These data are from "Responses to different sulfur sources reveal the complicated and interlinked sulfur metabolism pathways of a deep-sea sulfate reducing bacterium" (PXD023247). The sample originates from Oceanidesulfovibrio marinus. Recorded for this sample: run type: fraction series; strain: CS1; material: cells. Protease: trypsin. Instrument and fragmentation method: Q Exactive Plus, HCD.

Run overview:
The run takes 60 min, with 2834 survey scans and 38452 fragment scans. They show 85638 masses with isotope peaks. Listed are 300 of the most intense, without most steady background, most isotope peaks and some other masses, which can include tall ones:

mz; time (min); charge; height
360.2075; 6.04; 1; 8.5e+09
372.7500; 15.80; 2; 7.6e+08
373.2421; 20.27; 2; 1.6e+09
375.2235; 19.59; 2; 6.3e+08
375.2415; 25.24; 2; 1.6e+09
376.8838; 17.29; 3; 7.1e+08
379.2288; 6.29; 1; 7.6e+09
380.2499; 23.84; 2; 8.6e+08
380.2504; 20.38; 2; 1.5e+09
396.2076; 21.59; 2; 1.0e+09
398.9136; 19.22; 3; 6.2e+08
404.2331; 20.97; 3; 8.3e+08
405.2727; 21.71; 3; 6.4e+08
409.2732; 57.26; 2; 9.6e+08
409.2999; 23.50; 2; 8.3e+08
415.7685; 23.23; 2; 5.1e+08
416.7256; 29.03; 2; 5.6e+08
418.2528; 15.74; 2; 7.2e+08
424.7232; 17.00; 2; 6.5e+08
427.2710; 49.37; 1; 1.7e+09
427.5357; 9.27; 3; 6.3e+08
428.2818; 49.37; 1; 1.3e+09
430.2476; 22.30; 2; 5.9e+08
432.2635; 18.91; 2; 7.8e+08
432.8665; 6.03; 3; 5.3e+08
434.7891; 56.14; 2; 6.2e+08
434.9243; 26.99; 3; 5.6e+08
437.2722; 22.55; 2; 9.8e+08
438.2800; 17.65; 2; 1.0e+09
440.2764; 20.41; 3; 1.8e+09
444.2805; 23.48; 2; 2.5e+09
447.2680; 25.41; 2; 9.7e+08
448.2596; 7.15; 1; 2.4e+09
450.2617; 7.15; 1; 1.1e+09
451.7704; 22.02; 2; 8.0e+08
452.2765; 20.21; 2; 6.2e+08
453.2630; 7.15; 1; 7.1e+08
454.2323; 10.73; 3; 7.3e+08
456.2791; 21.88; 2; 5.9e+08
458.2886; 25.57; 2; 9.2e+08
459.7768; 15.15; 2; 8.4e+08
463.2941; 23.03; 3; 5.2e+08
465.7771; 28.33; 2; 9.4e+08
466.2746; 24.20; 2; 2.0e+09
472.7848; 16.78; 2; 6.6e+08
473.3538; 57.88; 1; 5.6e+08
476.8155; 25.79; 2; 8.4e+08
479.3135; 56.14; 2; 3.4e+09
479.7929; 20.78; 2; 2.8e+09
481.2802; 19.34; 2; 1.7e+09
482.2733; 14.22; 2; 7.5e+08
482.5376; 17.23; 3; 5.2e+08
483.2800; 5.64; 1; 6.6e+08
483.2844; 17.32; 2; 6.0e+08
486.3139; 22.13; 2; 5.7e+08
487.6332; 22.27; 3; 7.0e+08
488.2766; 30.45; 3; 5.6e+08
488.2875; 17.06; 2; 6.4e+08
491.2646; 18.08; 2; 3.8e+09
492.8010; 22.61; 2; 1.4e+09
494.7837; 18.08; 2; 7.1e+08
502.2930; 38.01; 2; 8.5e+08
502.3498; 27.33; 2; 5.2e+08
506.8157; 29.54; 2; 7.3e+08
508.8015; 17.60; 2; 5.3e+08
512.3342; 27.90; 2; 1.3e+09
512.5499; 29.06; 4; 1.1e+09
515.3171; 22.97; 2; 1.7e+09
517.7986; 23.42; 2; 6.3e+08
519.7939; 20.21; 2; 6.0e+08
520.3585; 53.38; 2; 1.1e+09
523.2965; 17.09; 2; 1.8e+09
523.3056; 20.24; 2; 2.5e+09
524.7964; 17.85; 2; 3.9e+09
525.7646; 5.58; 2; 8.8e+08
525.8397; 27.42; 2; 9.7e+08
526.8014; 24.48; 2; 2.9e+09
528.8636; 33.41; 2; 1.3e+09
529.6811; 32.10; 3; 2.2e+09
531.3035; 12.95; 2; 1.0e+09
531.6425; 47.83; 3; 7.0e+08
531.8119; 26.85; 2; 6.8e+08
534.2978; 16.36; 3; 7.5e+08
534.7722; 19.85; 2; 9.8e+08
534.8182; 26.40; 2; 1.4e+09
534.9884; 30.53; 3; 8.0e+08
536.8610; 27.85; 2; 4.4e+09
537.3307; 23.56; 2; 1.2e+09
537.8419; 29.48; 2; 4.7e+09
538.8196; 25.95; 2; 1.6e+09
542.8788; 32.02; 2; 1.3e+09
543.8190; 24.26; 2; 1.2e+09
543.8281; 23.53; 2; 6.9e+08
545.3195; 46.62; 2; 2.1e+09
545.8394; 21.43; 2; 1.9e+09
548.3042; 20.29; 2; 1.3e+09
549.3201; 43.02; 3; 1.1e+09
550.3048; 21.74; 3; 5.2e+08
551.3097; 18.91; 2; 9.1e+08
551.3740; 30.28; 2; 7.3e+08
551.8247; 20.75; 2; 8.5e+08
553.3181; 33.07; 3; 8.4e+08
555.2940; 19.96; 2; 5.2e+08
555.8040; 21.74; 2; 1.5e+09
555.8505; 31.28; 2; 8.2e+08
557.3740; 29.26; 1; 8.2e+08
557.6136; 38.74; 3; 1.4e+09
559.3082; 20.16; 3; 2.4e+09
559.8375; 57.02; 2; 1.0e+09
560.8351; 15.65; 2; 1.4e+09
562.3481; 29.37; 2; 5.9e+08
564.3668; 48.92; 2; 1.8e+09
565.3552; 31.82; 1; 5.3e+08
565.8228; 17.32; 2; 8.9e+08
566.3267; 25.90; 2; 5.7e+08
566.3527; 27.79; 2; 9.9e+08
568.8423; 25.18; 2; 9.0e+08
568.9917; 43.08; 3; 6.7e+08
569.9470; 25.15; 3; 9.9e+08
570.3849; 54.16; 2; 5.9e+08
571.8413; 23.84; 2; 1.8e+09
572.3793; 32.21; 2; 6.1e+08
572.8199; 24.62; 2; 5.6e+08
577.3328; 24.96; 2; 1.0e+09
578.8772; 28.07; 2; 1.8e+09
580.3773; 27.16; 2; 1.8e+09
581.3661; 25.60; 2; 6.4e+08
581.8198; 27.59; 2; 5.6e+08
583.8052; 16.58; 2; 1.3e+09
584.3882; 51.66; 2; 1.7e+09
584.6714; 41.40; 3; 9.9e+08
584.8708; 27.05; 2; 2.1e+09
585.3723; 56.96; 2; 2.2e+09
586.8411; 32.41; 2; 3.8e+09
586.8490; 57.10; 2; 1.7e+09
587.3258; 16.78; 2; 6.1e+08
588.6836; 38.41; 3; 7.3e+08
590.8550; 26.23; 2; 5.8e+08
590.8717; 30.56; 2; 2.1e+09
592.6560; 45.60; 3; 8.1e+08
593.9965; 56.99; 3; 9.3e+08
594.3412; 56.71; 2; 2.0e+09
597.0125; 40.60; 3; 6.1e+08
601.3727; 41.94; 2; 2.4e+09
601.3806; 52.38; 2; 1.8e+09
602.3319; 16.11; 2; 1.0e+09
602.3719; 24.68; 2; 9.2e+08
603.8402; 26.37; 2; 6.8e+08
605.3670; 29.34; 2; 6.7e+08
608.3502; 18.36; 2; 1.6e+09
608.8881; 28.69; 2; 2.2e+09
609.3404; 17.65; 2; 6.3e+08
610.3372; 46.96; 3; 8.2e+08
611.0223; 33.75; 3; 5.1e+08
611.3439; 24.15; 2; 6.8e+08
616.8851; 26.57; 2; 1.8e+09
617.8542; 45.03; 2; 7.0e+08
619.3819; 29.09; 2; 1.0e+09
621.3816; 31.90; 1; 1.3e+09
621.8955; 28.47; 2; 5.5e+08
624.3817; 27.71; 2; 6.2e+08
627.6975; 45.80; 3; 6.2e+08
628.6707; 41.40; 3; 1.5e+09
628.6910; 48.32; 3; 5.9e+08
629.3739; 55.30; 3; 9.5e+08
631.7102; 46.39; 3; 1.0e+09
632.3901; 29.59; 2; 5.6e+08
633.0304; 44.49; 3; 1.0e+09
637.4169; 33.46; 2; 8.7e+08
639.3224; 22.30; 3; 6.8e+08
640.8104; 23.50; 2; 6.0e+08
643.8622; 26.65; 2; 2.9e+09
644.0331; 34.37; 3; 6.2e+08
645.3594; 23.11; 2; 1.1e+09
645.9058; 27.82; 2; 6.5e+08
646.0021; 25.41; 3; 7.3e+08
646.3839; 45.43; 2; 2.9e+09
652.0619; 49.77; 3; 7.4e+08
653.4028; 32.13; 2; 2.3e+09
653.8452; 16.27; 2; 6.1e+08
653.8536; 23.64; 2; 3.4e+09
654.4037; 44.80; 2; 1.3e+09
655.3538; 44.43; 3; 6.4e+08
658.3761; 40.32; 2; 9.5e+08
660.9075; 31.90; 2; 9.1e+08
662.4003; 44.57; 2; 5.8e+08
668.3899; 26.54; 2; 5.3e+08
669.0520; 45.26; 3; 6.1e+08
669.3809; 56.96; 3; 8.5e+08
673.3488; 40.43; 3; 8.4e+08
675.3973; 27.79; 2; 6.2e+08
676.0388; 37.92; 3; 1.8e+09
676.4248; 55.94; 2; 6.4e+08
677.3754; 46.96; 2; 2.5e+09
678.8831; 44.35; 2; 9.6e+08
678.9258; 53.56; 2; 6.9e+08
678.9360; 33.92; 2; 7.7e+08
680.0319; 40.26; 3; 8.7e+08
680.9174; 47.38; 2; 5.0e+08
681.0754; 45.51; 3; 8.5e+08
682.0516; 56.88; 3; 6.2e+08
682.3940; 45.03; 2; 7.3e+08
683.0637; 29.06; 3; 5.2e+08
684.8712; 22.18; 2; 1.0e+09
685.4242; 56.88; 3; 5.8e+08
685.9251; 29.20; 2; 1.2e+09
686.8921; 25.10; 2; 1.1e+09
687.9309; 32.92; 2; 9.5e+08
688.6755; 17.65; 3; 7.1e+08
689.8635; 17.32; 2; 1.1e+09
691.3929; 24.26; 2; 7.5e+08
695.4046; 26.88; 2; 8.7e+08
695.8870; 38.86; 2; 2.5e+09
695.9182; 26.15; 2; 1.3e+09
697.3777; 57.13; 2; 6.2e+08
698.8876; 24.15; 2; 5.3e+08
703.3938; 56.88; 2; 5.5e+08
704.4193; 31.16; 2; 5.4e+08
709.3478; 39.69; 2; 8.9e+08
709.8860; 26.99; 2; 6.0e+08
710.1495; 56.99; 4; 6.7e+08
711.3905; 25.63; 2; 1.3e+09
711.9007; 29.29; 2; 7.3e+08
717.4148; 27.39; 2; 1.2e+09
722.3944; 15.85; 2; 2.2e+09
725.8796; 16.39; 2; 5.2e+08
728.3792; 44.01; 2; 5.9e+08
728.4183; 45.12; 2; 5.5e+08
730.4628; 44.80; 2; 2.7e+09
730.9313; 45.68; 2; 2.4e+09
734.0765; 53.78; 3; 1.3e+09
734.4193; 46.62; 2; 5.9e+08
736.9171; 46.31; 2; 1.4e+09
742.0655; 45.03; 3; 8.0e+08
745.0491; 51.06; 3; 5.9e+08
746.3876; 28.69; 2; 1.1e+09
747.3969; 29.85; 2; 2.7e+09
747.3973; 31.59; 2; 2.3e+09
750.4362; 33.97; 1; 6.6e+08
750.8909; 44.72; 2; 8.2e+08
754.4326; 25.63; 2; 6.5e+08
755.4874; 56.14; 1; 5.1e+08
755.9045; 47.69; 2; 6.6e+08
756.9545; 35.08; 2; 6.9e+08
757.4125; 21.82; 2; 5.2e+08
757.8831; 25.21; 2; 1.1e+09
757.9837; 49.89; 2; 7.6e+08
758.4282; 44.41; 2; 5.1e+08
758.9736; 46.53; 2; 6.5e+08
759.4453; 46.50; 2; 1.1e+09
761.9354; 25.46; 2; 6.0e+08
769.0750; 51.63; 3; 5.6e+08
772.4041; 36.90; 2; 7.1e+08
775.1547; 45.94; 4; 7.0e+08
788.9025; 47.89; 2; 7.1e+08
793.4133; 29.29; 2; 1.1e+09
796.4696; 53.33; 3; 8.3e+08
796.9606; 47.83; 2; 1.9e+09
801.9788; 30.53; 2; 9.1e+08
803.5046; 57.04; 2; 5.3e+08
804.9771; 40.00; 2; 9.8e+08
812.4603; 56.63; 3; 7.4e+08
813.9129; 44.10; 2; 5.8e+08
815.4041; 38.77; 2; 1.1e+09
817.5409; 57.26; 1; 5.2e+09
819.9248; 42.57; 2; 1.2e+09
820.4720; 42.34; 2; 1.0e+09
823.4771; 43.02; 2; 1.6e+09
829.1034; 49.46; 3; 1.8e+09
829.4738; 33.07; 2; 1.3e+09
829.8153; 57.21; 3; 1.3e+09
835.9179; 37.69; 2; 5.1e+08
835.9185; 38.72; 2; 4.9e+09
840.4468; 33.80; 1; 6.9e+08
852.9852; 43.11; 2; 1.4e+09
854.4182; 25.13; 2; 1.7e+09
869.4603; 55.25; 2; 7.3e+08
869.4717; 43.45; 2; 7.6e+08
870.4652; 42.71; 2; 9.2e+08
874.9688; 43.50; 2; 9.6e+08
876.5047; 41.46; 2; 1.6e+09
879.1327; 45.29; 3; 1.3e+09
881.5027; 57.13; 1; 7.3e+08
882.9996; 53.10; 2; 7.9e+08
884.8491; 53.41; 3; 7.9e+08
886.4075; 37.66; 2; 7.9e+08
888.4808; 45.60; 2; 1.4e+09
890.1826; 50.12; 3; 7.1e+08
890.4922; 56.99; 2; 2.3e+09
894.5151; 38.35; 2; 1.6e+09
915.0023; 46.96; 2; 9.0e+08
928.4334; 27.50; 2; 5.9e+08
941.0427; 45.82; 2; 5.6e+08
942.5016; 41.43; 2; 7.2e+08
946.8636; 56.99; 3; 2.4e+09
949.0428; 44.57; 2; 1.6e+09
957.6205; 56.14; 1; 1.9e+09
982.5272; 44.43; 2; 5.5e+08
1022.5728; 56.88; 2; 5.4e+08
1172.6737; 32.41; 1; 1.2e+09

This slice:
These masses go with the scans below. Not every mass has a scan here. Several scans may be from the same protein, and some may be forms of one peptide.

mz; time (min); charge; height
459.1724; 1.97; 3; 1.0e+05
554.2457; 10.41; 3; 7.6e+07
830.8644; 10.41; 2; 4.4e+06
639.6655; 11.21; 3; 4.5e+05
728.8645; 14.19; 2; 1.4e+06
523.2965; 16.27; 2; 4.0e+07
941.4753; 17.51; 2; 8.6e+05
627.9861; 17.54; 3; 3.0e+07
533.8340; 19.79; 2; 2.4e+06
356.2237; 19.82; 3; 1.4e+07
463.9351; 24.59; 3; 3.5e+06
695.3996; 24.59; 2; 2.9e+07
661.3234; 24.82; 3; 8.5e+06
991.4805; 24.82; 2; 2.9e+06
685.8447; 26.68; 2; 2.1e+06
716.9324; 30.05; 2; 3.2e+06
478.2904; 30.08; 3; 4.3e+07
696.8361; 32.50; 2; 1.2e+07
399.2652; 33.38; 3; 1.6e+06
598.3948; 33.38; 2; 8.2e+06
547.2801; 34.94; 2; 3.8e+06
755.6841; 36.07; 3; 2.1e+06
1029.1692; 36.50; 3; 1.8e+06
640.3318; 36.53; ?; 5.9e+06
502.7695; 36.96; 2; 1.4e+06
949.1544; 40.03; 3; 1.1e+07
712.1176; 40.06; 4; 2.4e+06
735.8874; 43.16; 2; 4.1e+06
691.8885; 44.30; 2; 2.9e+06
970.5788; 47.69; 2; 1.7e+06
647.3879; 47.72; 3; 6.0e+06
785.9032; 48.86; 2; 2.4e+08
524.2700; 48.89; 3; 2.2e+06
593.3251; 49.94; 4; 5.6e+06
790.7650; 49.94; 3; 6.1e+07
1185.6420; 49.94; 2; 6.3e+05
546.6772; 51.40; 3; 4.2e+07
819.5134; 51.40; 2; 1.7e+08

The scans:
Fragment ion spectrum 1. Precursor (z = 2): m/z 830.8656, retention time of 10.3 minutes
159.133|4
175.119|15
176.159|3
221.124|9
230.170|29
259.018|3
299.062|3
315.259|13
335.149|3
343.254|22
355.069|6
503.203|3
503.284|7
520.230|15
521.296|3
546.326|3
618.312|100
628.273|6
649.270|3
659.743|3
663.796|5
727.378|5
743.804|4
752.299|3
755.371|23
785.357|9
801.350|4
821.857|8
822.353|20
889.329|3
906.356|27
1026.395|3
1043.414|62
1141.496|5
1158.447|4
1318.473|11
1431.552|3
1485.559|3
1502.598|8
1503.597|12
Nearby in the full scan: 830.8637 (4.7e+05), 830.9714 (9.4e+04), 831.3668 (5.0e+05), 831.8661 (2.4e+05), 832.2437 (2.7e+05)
Fragment ions:
y1 175.12
y2 335.15
y4 520.23
y5 649.27
y7 906.36
y8 1043.41
y9 1158.45
y10 1318.47
y10++ 659.74
b1 343.25
b2 503.28
b3 618.31
b4 755.37
b7 1141.50
b8++ 628.27
b9++ 663.80
b10++ 743.80
y4-NH3 503.20
y7-NH3 889.33
y8-NH3 1026.40
a1 315.26
a4 727.38
prec-H2O++ 821.86
prec-NH3++ 822.35
tag ion 230.17
Candidate sequences:
  (+229.16)-IC(+57.02)DHPC(+57.02)ENAC(+57.02)R (confidence 99%)

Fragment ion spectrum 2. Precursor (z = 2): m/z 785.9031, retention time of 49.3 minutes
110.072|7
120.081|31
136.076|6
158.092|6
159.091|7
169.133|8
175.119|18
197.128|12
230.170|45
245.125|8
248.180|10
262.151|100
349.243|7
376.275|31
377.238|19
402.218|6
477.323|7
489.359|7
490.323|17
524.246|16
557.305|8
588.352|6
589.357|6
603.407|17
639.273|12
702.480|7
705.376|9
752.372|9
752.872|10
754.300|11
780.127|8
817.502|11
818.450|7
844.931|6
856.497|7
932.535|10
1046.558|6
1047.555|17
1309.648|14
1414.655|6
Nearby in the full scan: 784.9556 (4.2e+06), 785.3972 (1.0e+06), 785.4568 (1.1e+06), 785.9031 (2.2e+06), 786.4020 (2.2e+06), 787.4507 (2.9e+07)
Fragment ions:
y1 175.12
y2 262.15
y4 524.25
y5 639.27
y6 754.30
b1 377.24
b2 490.32
b3 603.41
b4 702.48
b5 817.50
b6 932.54
b7 1047.56
b9 1309.65
y1-NH3 158.09
y2-NH3 245.13
a1 349.24
imm(F) 120.08
tag ion 230.17
Candidate sequences:
  (+229.16)-FLIVDDDFDSR (confidence 99%)

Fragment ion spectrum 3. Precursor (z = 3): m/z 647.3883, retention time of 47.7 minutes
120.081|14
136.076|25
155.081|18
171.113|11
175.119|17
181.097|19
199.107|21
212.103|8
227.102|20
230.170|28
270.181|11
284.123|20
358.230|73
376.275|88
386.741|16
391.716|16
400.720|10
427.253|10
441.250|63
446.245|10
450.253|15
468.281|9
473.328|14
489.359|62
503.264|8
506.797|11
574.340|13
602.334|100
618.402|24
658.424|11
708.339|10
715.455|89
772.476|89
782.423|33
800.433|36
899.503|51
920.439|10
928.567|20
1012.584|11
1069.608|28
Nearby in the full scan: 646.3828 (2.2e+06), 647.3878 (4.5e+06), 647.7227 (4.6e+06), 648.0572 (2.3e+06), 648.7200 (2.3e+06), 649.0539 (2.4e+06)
Fragment ions:
y1 376.28
y2 489.36
y3 618.40
y4 715.46
y4++ 358.23
y5 772.48
y5++ 386.74
y7 928.57
b2 446.25
b3 503.26
b4 602.33
b6 800.43
b7 899.50
b8 1012.58
b9 1069.61
b6-H2O 782.42
a4 574.34
int GP 155.08
int LG 171.11
int PT-H2O 181.10
int PT 199.11
int PE 227.10
int VLG 270.18
int GPE 284.12
int PTVLG 468.28
tag ion 230.17
Candidate sequences:
  (+229.16)-TDGVPTVLGVGPELK(+229.16) (confidence 99%)

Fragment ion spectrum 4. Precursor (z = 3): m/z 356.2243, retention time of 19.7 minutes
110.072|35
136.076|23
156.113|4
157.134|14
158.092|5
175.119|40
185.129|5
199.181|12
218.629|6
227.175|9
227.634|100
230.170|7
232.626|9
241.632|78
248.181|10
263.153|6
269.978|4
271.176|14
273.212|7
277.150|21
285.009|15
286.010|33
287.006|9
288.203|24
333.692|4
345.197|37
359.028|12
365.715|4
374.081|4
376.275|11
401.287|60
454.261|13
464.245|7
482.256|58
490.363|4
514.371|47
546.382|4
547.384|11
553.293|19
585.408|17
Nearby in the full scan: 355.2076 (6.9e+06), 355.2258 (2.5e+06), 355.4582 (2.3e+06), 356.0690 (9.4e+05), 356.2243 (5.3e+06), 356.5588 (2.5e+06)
Fragment ions:
y1 175.12
y2 288.20
y3 401.29
y4 514.37
y5 585.41
b1 345.20
b2 482.26
b2++ 241.63
b3 553.29
b3++ 277.15
b4++ 333.69
y1-NH3 158.09
y2-NH3 271.18
b2-H2O 464.25
b2-H2O++ 232.63
a2 454.26
int AL-CO 157.13
int AL 185.13
int LI-CO 199.18
int LI 227.18
imm(H) 110.07
tag ion 230.17
Candidate sequences:
  (+229.16)-DHALIIR (confidence 99%)

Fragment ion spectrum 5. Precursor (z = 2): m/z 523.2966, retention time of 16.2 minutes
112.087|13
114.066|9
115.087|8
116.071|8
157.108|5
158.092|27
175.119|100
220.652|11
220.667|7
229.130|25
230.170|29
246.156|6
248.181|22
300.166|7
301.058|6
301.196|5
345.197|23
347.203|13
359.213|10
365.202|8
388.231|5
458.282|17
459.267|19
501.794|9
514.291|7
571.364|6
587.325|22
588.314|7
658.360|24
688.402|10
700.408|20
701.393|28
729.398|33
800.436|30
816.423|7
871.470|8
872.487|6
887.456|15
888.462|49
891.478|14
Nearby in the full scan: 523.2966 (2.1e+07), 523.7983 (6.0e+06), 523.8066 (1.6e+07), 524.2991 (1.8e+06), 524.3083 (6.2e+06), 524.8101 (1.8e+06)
Fragment ions:
y1 175.12
y2 246.16
y4 388.23
y5 459.27
y6 588.31
y7 701.39
b1 345.20
b2 458.28
b3 587.33
b4 658.36
b5 729.40
b6 800.44
b7 871.47
y1-H2O 157.11
y1-NH3 158.09
y2-NH3 229.13
y3-NH3 300.17
prec-H2O++ 514.29
imm(R-NH3) 112.09
tag ion 230.17
Candidate sequences:
  (+229.16)-DLEAAAAR (confidence 99%)
Apparently also in the isolation window: (+229.16)-EVIETAR, 2+, precursor 523.81. Ions: y3 347.20, b3 571.36, y6 688.40, b4 700.41, b6 872.49

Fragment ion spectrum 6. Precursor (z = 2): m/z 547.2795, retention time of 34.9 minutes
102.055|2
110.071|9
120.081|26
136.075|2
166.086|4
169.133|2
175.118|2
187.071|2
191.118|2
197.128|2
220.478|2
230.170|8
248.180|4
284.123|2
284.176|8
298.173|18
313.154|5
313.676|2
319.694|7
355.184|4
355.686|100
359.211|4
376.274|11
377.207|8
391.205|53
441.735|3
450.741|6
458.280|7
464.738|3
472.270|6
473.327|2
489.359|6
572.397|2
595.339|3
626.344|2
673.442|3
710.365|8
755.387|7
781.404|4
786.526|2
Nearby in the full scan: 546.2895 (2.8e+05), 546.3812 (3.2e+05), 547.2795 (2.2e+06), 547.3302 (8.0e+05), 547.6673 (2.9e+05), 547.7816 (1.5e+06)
Fragment ions:
y1 166.09
y2 313.15
b1 359.21
b2 458.28
b3 595.34
b4 710.37
b4++ 355.69
b5 781.40
b5++ 391.21
b6++ 464.74
int DA 187.07
imm(E) 102.06
imm(H) 110.07
imm(F) 120.08
tag ion 230.17
Candidate sequences:
  (+229.16)-EVHDAFF (confidence 98%)

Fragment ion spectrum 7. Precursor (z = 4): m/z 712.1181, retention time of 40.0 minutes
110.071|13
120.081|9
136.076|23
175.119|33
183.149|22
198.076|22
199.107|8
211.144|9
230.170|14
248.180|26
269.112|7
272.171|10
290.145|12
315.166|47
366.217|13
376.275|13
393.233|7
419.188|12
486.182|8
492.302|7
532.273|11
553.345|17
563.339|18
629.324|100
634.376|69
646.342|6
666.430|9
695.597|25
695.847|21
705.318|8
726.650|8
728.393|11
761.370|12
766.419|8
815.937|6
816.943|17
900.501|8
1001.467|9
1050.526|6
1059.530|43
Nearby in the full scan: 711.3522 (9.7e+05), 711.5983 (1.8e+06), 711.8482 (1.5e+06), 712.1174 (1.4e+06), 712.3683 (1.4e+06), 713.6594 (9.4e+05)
Fragment ions:
y1 175.12
y2 290.15
y3 419.19
y4 532.27
y5 629.32
y5++ 315.17
y6 728.39
y18++ 1001.47
b1 393.23
b2 492.30
b3 563.34
b4 634.38
b12++ 766.42
b13++ 816.94
b18++ 1059.53
b18-H2O++ 1050.53
int PL-CO 183.15
int TP 199.11
int PL 211.14
int PTGDD 486.18
imm(Y) 136.08
tag ion 230.17
Candidate sequences:
  (+229.16)-YVAAPLSTIDRDTPTGDDVPIEDR (confidence 99%)

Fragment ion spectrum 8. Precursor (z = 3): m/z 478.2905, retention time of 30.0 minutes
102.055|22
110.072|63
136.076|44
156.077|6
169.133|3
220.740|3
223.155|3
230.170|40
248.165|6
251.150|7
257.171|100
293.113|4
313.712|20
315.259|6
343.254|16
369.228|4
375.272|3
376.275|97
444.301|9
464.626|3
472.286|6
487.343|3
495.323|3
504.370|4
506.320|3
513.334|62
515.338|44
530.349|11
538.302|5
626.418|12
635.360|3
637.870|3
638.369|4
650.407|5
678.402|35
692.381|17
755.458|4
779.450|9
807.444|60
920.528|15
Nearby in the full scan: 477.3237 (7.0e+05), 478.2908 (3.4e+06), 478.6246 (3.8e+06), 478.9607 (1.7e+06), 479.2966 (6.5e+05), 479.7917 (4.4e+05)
Fragment ions:
y1 376.28
y2 513.33
y2++ 257.17
y3 626.42
y3++ 313.71
y4 755.46
b1 343.25
b2 444.30
b3 515.34
b4 678.40
b5 807.44
b6 920.53
y2-H2O 495.32
y4-H2O++ 369.23
a1 315.26
a3 487.34
a4 650.41
a5 779.45
prec-H2O+++ 472.29
int LH-CO 223.16
int LH 251.15
int YE 293.11
imm(E) 102.06
imm(H) 110.07
imm(Y) 136.08
tag ion 230.17
Candidate sequences:
  (+229.16)-LTAYELHK(+229.16) (confidence 99%)

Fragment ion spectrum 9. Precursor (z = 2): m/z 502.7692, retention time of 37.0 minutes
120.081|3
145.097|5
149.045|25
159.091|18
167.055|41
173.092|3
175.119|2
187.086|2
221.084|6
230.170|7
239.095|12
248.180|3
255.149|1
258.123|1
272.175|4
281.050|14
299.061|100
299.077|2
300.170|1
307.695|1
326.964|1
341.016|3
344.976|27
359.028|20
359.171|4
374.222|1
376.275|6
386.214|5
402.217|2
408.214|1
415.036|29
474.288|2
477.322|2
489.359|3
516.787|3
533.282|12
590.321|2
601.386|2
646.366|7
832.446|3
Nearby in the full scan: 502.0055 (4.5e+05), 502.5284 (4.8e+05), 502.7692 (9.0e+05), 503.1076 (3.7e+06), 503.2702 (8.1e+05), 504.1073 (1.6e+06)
Fragment ions:
y1 175.12
y4 386.21
y5 533.28
y6 646.37
y7 832.45
b2 173.09
b3 359.17
y7-NH3++ 408.21
a2 145.10
imm(F) 120.08
imm(W) 159.09
Candidate sequences:
  TAWLFGPGR (confidence 85%)

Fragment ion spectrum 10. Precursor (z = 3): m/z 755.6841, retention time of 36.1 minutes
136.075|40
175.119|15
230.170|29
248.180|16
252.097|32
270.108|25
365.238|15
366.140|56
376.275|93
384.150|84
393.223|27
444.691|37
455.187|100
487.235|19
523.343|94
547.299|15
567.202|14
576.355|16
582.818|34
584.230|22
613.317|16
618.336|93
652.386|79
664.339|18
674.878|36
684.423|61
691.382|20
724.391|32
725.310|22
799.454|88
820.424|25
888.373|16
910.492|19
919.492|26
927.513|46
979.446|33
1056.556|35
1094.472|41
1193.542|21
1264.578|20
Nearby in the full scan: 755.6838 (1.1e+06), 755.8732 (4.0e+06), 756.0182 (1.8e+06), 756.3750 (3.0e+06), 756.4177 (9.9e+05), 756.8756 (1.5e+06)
Fragment ions:
y1 175.12
y3 393.22
y6 664.34
y9 979.45
y10 1094.47
y11 1193.54
y12 1264.58
b3 613.32
b5 888.37
a1 365.24
imm(Y) 136.08
tag ion 230.17
Candidate sequences:
  (+229.16)-YGYC(+57.02)DIAVDGEEGVDAFR (confidence 99%)

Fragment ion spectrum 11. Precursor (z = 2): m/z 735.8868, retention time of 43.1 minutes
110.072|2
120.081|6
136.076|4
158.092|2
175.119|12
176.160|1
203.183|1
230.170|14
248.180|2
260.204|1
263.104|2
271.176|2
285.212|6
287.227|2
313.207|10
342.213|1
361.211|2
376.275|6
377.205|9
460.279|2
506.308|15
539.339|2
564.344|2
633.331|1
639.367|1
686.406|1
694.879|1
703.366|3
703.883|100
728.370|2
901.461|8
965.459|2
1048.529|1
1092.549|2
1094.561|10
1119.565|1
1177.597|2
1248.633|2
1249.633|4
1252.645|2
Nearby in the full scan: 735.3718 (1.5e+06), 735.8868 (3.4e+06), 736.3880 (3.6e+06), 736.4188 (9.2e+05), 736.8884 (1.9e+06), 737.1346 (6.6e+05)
Fragment ions:
y1 175.12
y4 506.31
y10 1094.56
b1 377.21
b5 703.37
b7 965.46
y1-NH3 158.09
y2-NH3 271.18
y3-NH3 342.21
b5-CH4SO 639.37
b7-CH4SO 901.46
b8-CH4SO 1048.53
b9-CH4SO 1119.57
prec-CH4SO++ 703.88
imm(F) 120.08
tag ion 230.17
Candidate sequences:
  (+229.16)-M(+15.99)PASAFDFALR (confidence 90%)

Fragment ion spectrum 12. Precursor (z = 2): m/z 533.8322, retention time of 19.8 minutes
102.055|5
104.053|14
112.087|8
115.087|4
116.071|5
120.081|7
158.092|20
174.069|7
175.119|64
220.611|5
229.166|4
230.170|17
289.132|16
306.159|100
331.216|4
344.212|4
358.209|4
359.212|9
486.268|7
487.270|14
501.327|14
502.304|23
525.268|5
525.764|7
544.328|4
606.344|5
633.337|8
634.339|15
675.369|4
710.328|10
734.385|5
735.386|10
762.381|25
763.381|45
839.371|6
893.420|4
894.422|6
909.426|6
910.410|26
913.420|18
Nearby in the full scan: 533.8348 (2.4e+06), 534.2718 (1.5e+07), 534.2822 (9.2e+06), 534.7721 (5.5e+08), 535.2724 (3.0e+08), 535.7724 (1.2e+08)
Fragment ions:
y1 175.12
y1-NH3 158.09
imm(R-NH3) 112.09
tag ion 230.17
Candidate sequences:
  (+229.16)-DHALIIR (confidence 60%)

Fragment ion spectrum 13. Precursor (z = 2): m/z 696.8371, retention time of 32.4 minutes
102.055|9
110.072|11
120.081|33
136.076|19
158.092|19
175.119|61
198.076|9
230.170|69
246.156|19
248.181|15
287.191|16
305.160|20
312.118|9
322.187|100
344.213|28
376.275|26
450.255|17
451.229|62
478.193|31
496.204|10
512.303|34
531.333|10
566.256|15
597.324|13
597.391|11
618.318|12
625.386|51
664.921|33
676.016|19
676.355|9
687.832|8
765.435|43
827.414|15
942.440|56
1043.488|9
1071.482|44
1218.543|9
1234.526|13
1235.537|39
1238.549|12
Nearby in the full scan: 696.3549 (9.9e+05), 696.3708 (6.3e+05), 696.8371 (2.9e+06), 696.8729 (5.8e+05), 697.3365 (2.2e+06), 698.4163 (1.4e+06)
Fragment ions:
y1 175.12
y2 322.19
y3 451.23
y4 566.26
b1 287.19
b2 450.26
b3 597.32
b5 827.41
b6 942.44
b7 1071.48
b8 1218.54
y1-NH3 158.09
y2-NH3 305.16
a7 1043.49
prec-H2O++ 687.83
imm(E) 102.06
imm(F) 120.08
imm(Y) 136.08
tag ion 230.17
Candidate sequences:
  (+229.16)-GYFTEDEFR (confidence 99%)

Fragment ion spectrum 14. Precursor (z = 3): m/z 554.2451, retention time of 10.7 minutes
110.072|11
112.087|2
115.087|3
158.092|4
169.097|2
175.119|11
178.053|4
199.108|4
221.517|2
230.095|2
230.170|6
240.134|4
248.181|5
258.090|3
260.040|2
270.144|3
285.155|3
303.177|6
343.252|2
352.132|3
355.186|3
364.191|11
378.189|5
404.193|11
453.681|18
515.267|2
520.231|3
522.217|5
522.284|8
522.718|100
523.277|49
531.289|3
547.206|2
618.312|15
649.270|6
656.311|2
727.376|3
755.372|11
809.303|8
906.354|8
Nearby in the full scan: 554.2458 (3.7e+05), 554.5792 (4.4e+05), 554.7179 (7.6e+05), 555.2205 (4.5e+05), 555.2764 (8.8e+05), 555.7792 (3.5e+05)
The same neutral mass as scan 1, in a different charge state and at about the same time. Shared peaks include scan 1's b1, b3, b4, y1, y4, y5 and y7.
Fragment ions:
y1 175.12
y4 520.23
y5 649.27
y6 809.30
y7 906.35
y7++ 453.68
b1 343.25
b3 618.31
b4 755.37
b4++ 378.19
y1-NH3 158.09
a4 727.38
imm(H) 110.07
imm(R-NH3) 112.09
tag ion 230.17
Candidate sequences:
  (+229.16)-IC(+57.02)DHPC(+57.02)ENAC(+57.02)R (confidence 99%)

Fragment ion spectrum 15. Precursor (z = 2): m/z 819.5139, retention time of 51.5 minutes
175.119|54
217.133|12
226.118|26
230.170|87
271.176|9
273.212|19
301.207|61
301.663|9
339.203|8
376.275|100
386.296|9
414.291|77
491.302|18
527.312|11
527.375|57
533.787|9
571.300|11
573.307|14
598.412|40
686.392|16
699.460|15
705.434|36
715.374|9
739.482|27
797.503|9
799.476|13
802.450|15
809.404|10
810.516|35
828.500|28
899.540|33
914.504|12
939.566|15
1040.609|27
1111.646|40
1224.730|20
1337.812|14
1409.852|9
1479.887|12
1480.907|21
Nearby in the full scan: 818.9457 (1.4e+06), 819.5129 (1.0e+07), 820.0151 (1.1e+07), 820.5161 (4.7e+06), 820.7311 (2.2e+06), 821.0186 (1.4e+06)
Fragment ions:
y1 175.12
y7 739.48
y8 810.52
y9 939.57
y10 1040.61
y11 1111.65
y12 1224.73
y13 1337.81
b1 301.21
b2 414.29
b3 527.38
b4 598.41
b5 699.46
b6 828.50
b7 899.54
y2-NH3 271.18
a1 273.21
a2 386.30
int APG 226.12
int PGAL 339.20
tag ion 230.17
Candidate sequences:
  (+229.16)-ALLATEAPGALILR (confidence 99%)
Apparently also in the isolation window: (+229.16)-DLDLIDSTGAM(+15.99)MTASLADAM(+15.99)R, 3+, precursor 820.40. Ions: b3 573.31, b4 686.39, b5 799.48, b6 914.50

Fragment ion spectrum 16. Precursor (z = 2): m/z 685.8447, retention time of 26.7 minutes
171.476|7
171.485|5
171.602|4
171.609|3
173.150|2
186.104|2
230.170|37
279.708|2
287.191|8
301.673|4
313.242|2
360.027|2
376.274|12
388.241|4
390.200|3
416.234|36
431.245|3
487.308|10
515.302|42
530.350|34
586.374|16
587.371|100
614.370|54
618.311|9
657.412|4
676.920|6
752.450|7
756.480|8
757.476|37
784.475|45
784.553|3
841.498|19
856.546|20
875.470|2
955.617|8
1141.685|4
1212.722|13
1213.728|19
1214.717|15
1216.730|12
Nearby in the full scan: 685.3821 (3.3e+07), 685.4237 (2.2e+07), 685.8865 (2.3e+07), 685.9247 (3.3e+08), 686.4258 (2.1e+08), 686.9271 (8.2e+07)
Fragment ions: -
Candidate sequences: unidentified
Several fragments fit a peptide of similar m/z: (+229.16)-GEVVAVGPGK(+229.16), 2+, precursor 685.92. Ions: y1 376.27, b2 416.23, b3 515.30, y3 530.35, y4 587.37, b4 614.37, y6 757.48, b6 784.48, b7 841.50, y7 856.55, y8 955.62

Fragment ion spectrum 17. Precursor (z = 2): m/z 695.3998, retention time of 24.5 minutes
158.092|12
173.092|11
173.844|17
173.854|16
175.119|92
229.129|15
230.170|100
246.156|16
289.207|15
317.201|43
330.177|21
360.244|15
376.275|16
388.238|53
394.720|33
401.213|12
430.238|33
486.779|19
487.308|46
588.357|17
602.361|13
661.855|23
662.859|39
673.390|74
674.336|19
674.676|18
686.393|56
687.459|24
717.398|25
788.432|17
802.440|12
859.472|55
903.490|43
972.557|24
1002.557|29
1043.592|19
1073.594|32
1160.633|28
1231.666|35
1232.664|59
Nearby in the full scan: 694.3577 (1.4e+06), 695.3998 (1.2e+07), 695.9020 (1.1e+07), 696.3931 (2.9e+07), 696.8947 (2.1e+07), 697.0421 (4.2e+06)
Fragment ions:
y1 175.12
y2 246.16
y6 602.36
y8 802.44
y9 903.49
y10 1002.56
y11 1073.59
b1 317.20
b2 388.24
b3 487.31
b4 588.36
b5 717.40
b6 788.43
b7 859.47
b8 972.56
b9 1043.59
y1-NH3 158.09
y2-NH3 229.13
y3-NH3 330.18
y4-NH3 401.21
a1 289.21
a2 360.24
prec-H2O++ 686.39
int AT 173.09
tag ion 230.17
Candidate sequences:
  (+229.16)-SAVTEAAIATAR (confidence 99%)

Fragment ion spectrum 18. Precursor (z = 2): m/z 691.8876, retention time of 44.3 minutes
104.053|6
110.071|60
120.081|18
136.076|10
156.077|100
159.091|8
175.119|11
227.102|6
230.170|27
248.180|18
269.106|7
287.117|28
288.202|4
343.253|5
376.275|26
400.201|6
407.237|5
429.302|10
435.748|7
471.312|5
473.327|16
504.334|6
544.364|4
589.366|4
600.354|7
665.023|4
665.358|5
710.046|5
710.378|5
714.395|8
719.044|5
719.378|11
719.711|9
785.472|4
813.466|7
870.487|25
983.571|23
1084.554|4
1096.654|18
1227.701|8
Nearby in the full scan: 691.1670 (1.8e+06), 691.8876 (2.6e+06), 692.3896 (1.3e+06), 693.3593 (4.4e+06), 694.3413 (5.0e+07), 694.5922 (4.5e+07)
Fragment ions:
y1 156.08
y2 287.12
y3 400.20
b3 471.31
b4 600.35
b6 714.40
b7 813.47
b8 870.49
b9 983.57
b10 1096.65
b11 1227.70
y2-H2O 269.11
a7 785.47
imm(M) 104.05
imm(H) 110.07
tag ion 230.17
Candidate sequences:
  (+229.16)-AGLEGGVGLLMH (confidence 99%)

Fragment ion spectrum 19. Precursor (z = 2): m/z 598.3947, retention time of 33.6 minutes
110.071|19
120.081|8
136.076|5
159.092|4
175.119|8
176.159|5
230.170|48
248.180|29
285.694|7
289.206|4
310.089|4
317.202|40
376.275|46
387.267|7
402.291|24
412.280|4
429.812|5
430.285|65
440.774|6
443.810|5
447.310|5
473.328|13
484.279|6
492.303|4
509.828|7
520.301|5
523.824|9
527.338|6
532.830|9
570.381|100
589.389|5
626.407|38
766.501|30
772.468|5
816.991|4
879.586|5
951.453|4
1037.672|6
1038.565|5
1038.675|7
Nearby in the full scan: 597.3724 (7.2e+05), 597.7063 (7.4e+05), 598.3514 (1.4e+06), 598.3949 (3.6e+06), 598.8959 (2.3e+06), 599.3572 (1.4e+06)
Fragment ions:
y1 376.28
y2 473.33
y3 570.38
y5 766.50
y6 879.59
b1 317.20
b2 430.29
b3 527.34
b4 626.41
b2-H2O 412.28
a1 289.21
a2 402.29
prec-H2O++ 589.39
tag ion 230.17
Candidate sequences:
  (+229.16)-SLPVPPK(+229.16) (confidence 99%)

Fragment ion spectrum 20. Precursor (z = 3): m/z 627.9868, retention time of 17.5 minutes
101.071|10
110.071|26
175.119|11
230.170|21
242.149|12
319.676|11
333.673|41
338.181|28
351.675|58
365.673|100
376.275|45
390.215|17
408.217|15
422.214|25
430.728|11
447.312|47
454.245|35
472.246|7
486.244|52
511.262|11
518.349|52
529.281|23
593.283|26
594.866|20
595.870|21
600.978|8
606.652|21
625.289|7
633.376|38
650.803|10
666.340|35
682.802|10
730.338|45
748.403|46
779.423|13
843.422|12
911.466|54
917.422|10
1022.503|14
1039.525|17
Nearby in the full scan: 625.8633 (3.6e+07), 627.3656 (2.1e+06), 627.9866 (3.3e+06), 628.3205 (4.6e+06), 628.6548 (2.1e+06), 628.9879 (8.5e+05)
Fragment ions:
y1 376.28
y2 447.31
y3 518.35
y4 633.38
y5 748.40
y6 911.47
y7 1039.53
b3 593.28
b4 730.34
b4++ 365.67
b5 843.42
b5++ 422.21
b6++ 486.24
b8++ 625.29
b9++ 682.80
y7-NH3 1022.50
y7-H2O++ 511.26
b3-CH4SO 529.28
b4-CH4SO 666.34
b5-CH4SO 779.42
prec-CH4SO+++ 606.65
int IQ 242.15
imm(Q) 101.07
imm(H) 110.07
tag ion 230.17
Candidate sequences:
  (+229.16)-M(+15.99)TDHIQYDDAAK(+229.16) (confidence 99%)

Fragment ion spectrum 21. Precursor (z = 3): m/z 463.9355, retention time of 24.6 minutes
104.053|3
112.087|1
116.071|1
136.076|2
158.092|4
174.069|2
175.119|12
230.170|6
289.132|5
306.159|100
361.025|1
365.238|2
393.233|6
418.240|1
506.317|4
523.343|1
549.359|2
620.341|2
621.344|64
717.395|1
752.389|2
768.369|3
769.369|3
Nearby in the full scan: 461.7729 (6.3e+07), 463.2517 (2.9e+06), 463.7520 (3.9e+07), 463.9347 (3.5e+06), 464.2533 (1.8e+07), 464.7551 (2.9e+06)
Fragment ions:
y1 175.12
y4 418.24
b5 717.40
y1-NH3 158.09
imm(R-NH3) 112.09
tag ion 230.17
Candidate sequences:
  (+229.16)-SAVTEAAIATAR (confidence 90%)

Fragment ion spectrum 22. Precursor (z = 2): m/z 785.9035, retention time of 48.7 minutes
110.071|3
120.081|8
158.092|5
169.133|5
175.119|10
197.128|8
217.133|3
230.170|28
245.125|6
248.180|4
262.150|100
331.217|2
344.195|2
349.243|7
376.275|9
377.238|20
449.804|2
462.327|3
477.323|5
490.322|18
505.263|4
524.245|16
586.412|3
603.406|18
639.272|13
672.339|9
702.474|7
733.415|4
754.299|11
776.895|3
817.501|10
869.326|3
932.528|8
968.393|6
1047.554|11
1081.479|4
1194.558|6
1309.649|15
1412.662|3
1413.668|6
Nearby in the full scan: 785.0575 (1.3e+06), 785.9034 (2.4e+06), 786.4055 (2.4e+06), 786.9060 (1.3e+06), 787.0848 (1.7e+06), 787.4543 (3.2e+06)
Same precursor as scan 2. The peaks in common include that scan's b6, b7, b9, y1, y2, y4, y5 and y6.
Fragment ions:
y1 175.12
y2 262.15
y4 524.25
y5 639.27
y6 754.30
y7 869.33
y8 968.39
y9 1081.48
y10 1194.56
b1 377.24
b2 490.32
b3 603.41
b4 702.47
b5 817.50
b6 932.53
b7 1047.55
b9 1309.65
y1-NH3 158.09
y2-NH3 245.13
a1 349.24
a2 462.33
prec-H2O++ 776.90
imm(F) 120.08
tag ion 230.17
Candidate sequences:
  (+229.16)-FLIVDDDFDSR (confidence 99%)

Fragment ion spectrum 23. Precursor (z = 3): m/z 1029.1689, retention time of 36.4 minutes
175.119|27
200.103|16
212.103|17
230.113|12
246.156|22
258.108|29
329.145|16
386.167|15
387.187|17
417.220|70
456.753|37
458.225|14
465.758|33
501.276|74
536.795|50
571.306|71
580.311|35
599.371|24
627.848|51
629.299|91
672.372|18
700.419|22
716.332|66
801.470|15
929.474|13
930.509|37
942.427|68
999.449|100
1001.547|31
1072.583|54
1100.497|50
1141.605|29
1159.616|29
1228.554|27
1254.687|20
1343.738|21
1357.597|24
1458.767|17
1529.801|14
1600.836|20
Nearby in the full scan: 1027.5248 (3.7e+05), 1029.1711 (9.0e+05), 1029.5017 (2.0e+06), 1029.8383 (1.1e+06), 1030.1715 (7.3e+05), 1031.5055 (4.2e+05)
Fragment ions:
y1 175.12
y2 246.16
y4 417.22
y6 629.30
y7 716.33
y9 942.43
y10 999.45
y11 1100.50
y12 1228.55
y13 1357.60
b3 599.37
b4 700.42
b5 801.47
b6 930.51
b7 1001.55
b8 1072.58
b9 1159.62
b11 1343.74
b12 1458.77
b13 1529.80
b14 1600.84
b9-H2O 1141.61
b10-H2O 1254.69
int AQ 200.10
int QT-H2O 212.10
int QT 230.11
int QE 258.11
int AQE 329.15
int QEQ 386.17
int SLAD 387.19
Candidate sequences:
  (+229.16)-QQLTTEAASLADAAQEQTGPESPDGNAR (confidence 99%)

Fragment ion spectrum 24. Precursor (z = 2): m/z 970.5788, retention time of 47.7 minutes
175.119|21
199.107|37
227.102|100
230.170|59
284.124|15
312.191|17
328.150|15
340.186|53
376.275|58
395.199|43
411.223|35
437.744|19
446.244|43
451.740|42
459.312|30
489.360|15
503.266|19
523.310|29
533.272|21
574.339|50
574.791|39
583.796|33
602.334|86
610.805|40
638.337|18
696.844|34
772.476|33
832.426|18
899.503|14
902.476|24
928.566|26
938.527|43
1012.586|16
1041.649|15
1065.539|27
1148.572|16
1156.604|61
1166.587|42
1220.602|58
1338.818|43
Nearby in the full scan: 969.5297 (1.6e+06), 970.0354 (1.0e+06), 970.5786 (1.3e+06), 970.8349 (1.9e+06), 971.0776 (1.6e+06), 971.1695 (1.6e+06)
The same neutral mass as scan 3, in a different charge state and at about the same time. The peaks in common include that scan's b3, b4, b7, b8, y1, y2, y5 and y7.
Fragment ions:
y1 376.28
y2 489.36
y5 772.48
y7 928.57
y8 1041.65
y11 1338.82
b2 446.24
b3 503.27
b4 602.33
b7 899.50
b8 1012.59
a4 574.34
int GPE 284.12
int PEL 340.19
tag ion 230.17
Candidate sequences:
  (+229.16)-TDGVPTVLGVGPELK(+229.16) (confidence 99%)

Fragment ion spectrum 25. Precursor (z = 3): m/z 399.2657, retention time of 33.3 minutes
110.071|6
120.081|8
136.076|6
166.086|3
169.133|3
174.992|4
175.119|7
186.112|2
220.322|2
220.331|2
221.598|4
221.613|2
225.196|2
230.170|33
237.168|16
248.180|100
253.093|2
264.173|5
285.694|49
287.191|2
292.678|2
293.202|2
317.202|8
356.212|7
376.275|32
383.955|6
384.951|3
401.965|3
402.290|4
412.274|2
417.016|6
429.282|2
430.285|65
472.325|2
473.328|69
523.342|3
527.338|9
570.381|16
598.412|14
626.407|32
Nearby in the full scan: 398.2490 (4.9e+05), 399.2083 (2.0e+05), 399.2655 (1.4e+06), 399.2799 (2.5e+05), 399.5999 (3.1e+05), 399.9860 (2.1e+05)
The same neutral mass as scan 19, in a different charge state and at about the same time. Shared peaks include scan 19's b1, b2, b3, b4, y1, y2 and y3.
Fragment ions:
y1 376.28
y2 473.33
y2++ 237.17
y3 570.38
y3++ 285.69
b1 317.20
b2 430.29
b3 527.34
b4 626.41
b2-H2O 412.27
a2 402.29
a4 598.41
tag ion 230.17
Candidate sequences:
  (+229.16)-SLPVPPK(+229.16) (confidence 99%)

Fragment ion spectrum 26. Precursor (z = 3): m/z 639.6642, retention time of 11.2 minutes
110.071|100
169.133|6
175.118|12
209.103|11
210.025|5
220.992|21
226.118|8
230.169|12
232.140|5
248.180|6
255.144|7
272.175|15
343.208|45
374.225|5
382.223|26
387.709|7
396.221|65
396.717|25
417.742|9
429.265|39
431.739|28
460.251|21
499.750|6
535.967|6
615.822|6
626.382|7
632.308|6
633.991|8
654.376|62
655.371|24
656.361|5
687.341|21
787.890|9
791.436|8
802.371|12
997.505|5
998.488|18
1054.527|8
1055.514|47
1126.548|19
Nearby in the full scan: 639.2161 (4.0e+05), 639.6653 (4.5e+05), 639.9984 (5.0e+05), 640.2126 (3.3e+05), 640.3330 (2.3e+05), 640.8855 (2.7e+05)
Fragment ions:
y1 175.12
y2 272.18
y3 343.21
y6 687.34
y7 802.37
y9 998.49
y9++ 499.75
y10 1055.51
y11 1126.55
y12++ 632.31
b2 429.27
b4 654.38
b5 791.44
b5++ 396.22
b6++ 431.74
b7++ 460.25
b10++ 615.82
b13++ 787.89
y2-NH3 255.14
b5-NH3++ 387.71
a4 626.38
prec-NH3+++ 633.99
int HA 209.10
int QP 226.12
imm(H) 110.07
tag ion 230.17
Candidate sequences:
  (+229.16)-AQPQHAGPVN(+0.98)TQDAPR (confidence 99%)

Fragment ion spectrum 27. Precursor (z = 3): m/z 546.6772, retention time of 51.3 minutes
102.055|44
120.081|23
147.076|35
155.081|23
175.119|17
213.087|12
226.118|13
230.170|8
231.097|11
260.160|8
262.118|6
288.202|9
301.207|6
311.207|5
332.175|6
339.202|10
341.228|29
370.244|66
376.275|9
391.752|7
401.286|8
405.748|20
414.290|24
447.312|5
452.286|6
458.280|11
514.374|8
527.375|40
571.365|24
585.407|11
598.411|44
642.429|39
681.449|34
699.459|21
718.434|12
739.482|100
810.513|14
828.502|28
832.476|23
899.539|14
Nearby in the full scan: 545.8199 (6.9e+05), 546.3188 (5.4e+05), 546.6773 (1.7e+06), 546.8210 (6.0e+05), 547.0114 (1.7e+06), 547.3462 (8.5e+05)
Same neutral mass as scan 15, at another charge and at about the same time. Shared peaks include scan 15's b3, b4, b5, b6, b7, y1, y7 and y8.
Fragment ions:
y1 175.12
y2 288.20
y3 401.29
y4 514.37
y5 585.41
y6 642.43
y7 739.48
y7++ 370.24
y8 810.51
b1 301.21
b2 414.29
b3 527.38
b4 598.41
b5 699.46
b6 828.50
b7 899.54
b5-H2O 681.45
int PG 155.08
int TE-H2O 213.09
int APG 226.12
int TE 231.10
int PGAL 339.20
int PGALI 452.29
imm(E) 102.06
tag ion 230.17
Candidate sequences:
  (+229.16)-ALLATEAPGALILR (confidence 99%)

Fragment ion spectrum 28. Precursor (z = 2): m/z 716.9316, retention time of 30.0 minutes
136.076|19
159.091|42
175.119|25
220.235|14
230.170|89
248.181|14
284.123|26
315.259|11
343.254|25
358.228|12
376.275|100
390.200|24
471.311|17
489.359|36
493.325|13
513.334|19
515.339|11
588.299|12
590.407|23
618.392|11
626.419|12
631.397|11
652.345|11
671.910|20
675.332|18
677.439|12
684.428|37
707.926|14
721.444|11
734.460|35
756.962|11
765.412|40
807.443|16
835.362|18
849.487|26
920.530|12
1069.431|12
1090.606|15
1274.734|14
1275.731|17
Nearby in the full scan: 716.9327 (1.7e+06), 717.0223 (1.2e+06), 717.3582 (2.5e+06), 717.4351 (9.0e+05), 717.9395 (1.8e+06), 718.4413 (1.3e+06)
Same neutral mass as scan 8, at another charge and at about the same time. The peaks in common include scan 8's b1, b3, b5, b6, y1, y2 and y3.
Fragment ions:
y1 376.28
y2 513.33
y3 626.42
y7 1090.61
b1 343.25
b3 515.34
b5 807.44
b6 920.53
a1 315.26
prec-H2O++ 707.93
imm(Y) 136.08
tag ion 230.17
Candidate sequences:
  (+229.16)-LTAYELHK(+229.16) (confidence 99%)

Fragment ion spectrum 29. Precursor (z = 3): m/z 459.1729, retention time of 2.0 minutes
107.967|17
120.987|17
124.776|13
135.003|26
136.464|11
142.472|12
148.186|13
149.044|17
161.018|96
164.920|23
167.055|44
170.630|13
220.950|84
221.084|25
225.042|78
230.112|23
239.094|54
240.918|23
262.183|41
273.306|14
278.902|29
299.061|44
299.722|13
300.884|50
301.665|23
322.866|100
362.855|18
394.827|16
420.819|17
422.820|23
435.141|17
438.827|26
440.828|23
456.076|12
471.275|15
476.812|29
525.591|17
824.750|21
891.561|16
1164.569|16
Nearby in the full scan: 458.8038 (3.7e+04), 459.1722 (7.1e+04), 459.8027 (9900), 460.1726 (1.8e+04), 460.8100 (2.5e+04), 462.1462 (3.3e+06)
Fragment ions: -
Candidate sequences: unknown

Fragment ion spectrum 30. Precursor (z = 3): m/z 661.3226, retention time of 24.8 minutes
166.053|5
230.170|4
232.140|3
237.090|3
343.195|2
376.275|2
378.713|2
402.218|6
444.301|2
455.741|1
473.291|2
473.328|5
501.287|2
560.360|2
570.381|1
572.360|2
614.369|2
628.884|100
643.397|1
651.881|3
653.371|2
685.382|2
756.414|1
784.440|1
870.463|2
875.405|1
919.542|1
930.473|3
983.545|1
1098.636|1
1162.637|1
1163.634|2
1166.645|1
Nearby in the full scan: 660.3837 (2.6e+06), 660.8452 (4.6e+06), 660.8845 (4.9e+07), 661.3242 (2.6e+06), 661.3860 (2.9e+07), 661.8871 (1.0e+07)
Fragment ions:
y2 232.14
b2 444.30
b3 572.36
b6 930.47
y8-CH4SO 875.41
tag ion 230.17
Candidate sequences:
  (+229.16)-TIQQDDIESC(+57.02)M(+15.99)AIGR (confidence 90%)

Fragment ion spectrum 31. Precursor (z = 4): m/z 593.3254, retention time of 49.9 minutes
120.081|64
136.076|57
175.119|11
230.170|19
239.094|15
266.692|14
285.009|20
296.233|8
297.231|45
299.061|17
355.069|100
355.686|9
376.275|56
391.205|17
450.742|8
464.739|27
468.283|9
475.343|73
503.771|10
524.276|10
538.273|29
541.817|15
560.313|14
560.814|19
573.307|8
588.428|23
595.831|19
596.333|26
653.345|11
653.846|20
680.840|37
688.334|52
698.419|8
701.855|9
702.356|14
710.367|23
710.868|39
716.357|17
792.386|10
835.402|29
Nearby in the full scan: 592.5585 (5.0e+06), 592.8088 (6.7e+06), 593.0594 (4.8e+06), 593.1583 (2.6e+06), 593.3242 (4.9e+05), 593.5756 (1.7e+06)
Against scan 6, this peptide measures about 1276.73 Da heavier. Recurring here: scan 6's b4, b4++, b5++ and b6++.
Fragment ions:
y1 376.28
y2 475.34
y3 588.43
y16++++ 503.77
b4 710.37
b4++ 355.69
b5++ 391.21
b6++ 464.74
b7++ 538.27
b10++ 680.84
b11++ 716.36
imm(F) 120.08
imm(Y) 136.08
tag ion 230.17
Candidate sequences:
  (+229.16)-EVHDAFFLGDATSYIVK(+229.16) (confidence 98%)

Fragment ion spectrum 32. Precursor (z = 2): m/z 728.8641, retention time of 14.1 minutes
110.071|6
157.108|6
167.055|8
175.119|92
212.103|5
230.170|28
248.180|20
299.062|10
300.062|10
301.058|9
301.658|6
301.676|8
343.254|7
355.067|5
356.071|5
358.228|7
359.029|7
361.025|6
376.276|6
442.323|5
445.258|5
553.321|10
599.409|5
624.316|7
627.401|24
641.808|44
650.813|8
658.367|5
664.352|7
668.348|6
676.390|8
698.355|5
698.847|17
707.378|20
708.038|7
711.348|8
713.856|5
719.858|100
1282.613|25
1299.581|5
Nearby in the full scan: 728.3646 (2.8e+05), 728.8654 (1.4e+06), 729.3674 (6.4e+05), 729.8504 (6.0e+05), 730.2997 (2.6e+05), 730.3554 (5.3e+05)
Fragment ions: -
Candidate sequences: no reliable match

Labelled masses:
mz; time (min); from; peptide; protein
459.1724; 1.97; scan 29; unknown; -
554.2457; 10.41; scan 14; (+229.16)-IC(+57.02)DHPC(+57.02)ENAC(+57.02)R; 4Fe-4S dicluster domain-containing protein (A0ABX6NG82)
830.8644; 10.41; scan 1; (+229.16)-IC(+57.02)DHPC(+57.02)ENAC(+57.02)R; 4Fe-4S dicluster domain-containing protein (A0ABX6NG82)
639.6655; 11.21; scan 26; (+229.16)-AQPQHAGPVN(+0.98)TQDAPR; FdhD protein (A0ABX6NIN5)
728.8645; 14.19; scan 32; unknown; -
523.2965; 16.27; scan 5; (+229.16)-DLEAAAAR; D,D-heptose 1,7-bisphosphate phosphatase (A0A6P1ZKB3)
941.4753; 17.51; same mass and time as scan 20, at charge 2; (+229.16)-M(+15.99)TDHIQYDDAAK(+229.16); mtnA
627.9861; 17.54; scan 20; (+229.16)-M(+15.99)TDHIQYDDAAK(+229.16); mtnA
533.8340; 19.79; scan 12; (+229.16)-DHALIIR (uncertain); ABC transporter substrate-binding protein (A0ABX6NA68), if the peptide is right
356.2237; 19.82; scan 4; (+229.16)-DHALIIR; ABC transporter substrate-binding protein (A0ABX6NA68)
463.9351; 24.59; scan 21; (+229.16)-SAVTEAAIATAR; FdhD protein (A0ABX6NIN5)
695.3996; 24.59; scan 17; (+229.16)-SAVTEAAIATAR; FdhD protein (A0ABX6NIN5)
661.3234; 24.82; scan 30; (+229.16)-TIQQDDIESC(+57.02)M(+15.99)AIGR; mtnA
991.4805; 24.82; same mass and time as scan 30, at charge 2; (+229.16)-TIQQDDIESC(+57.02)M(+15.99)AIGR; mtnA
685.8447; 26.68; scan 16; unknown; -
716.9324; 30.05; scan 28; (+229.16)-LTAYELHK(+229.16); mtnA
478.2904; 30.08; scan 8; (+229.16)-LTAYELHK(+229.16); mtnA
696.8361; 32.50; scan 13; (+229.16)-GYFTEDEFR; D,D-heptose 1,7-bisphosphate phosphatase (A0A6P1ZKB3)
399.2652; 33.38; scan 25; (+229.16)-SLPVPPK(+229.16); 4Fe-4S dicluster domain-containing protein (A0ABX6NG82)
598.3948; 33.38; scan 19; (+229.16)-SLPVPPK(+229.16); 4Fe-4S dicluster domain-containing protein (A0ABX6NG82)
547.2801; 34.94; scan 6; (+229.16)-EVHDAFF; Response regulator (A0A6P1ZI66)
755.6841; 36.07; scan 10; (+229.16)-YGYC(+57.02)DIAVDGEEGVDAFR; Response regulator (A0A6P1ZI66)
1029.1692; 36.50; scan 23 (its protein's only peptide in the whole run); (+229.16)-QQLTTEAASLADAAQEQTGPESPDGNAR; HlyC/CorC family transporter (A0ABX6NCX0) (rests on one peptide)
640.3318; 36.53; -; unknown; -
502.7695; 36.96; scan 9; TAWLFGPGR; rfbD
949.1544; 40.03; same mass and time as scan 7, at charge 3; (+229.16)-YVAAPLSTIDRDTPTGDDVPIEDR; mtnA
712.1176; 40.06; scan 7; (+229.16)-YVAAPLSTIDRDTPTGDDVPIEDR; mtnA
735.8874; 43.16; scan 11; (+229.16)-M(+15.99)PASAFDFALR; 4Fe-4S dicluster domain-containing protein (A0ABX6NG82)
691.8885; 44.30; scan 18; (+229.16)-AGLEGGVGLLMH; 4Fe-4S dicluster domain-containing protein (A0ABX6NG82)
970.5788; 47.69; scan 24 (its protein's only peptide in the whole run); (+229.16)-TDGVPTVLGVGPELK(+229.16); hypF (rests on one peptide)
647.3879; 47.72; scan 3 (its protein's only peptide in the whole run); (+229.16)-TDGVPTVLGVGPELK(+229.16); hypF (rests on one peptide)
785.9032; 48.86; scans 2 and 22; (+229.16)-FLIVDDDFDSR; Response regulator (A0A6P1ZI66)
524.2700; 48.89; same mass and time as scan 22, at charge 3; (+229.16)-FLIVDDDFDSR; Response regulator (A0A6P1ZI66)
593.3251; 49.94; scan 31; (+229.16)-EVHDAFFLGDATSYIVK(+229.16); Response regulator (A0A6P1ZI66)
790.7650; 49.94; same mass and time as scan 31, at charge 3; (+229.16)-EVHDAFFLGDATSYIVK(+229.16); Response regulator (A0A6P1ZI66)
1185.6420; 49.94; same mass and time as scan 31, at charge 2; (+229.16)-EVHDAFFLGDATSYIVK(+229.16); Response regulator (A0A6P1ZI66)
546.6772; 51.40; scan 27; (+229.16)-ALLATEAPGALILR; rfbD
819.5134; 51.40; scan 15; (+229.16)-ALLATEAPGALILR; rfbD

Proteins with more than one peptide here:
- Scans 1, 11, 14, 18, 19 and 25: 4 peptides of 4Fe-4S dicluster domain-containing protein (E8L03_11885, A0ABX6NG82). These scans cover residues 63-73, 103-109, 397-407 and 456-467 of its 778 residues.
- Scans 2, 6, 10, 22 and 31: 4 peptides of Response regulator (DQK91_12700, A0A6P1ZI66). These scans cover residues 3-13, 23-40 and 98-114 of its 136 residues.
- Scans 5 and 13: 2 peptides of D,D-heptose 1,7-bisphosphate phosphatase (DQK91_05100, A0A6P1ZKB3). These scans cover residues 337-345 and 416-423 of its 445 residues.
- Scans 7, 8, 20, 28 and 30: 4 peptides of Methylthioribose-1-phosphate isomerase (mtnA, A0A6P1ZH20). These scans cover residues 1-12, 130-144, 203-210 and 269-292 of its 352 residues.
- Scans 9, 15 and 27: 2 peptides of dTDP-4-dehydrorhamnose reductase (rfbD, A0A6P1ZIN2). These scans cover residues 143-165 of its 293 residues.
- Scans 17, 21 and 26: 2 peptides of FdhD protein (E8L03_11305, A0ABX6NIN5). These scans cover residues 2-17 and 221-232 of its 262 residues.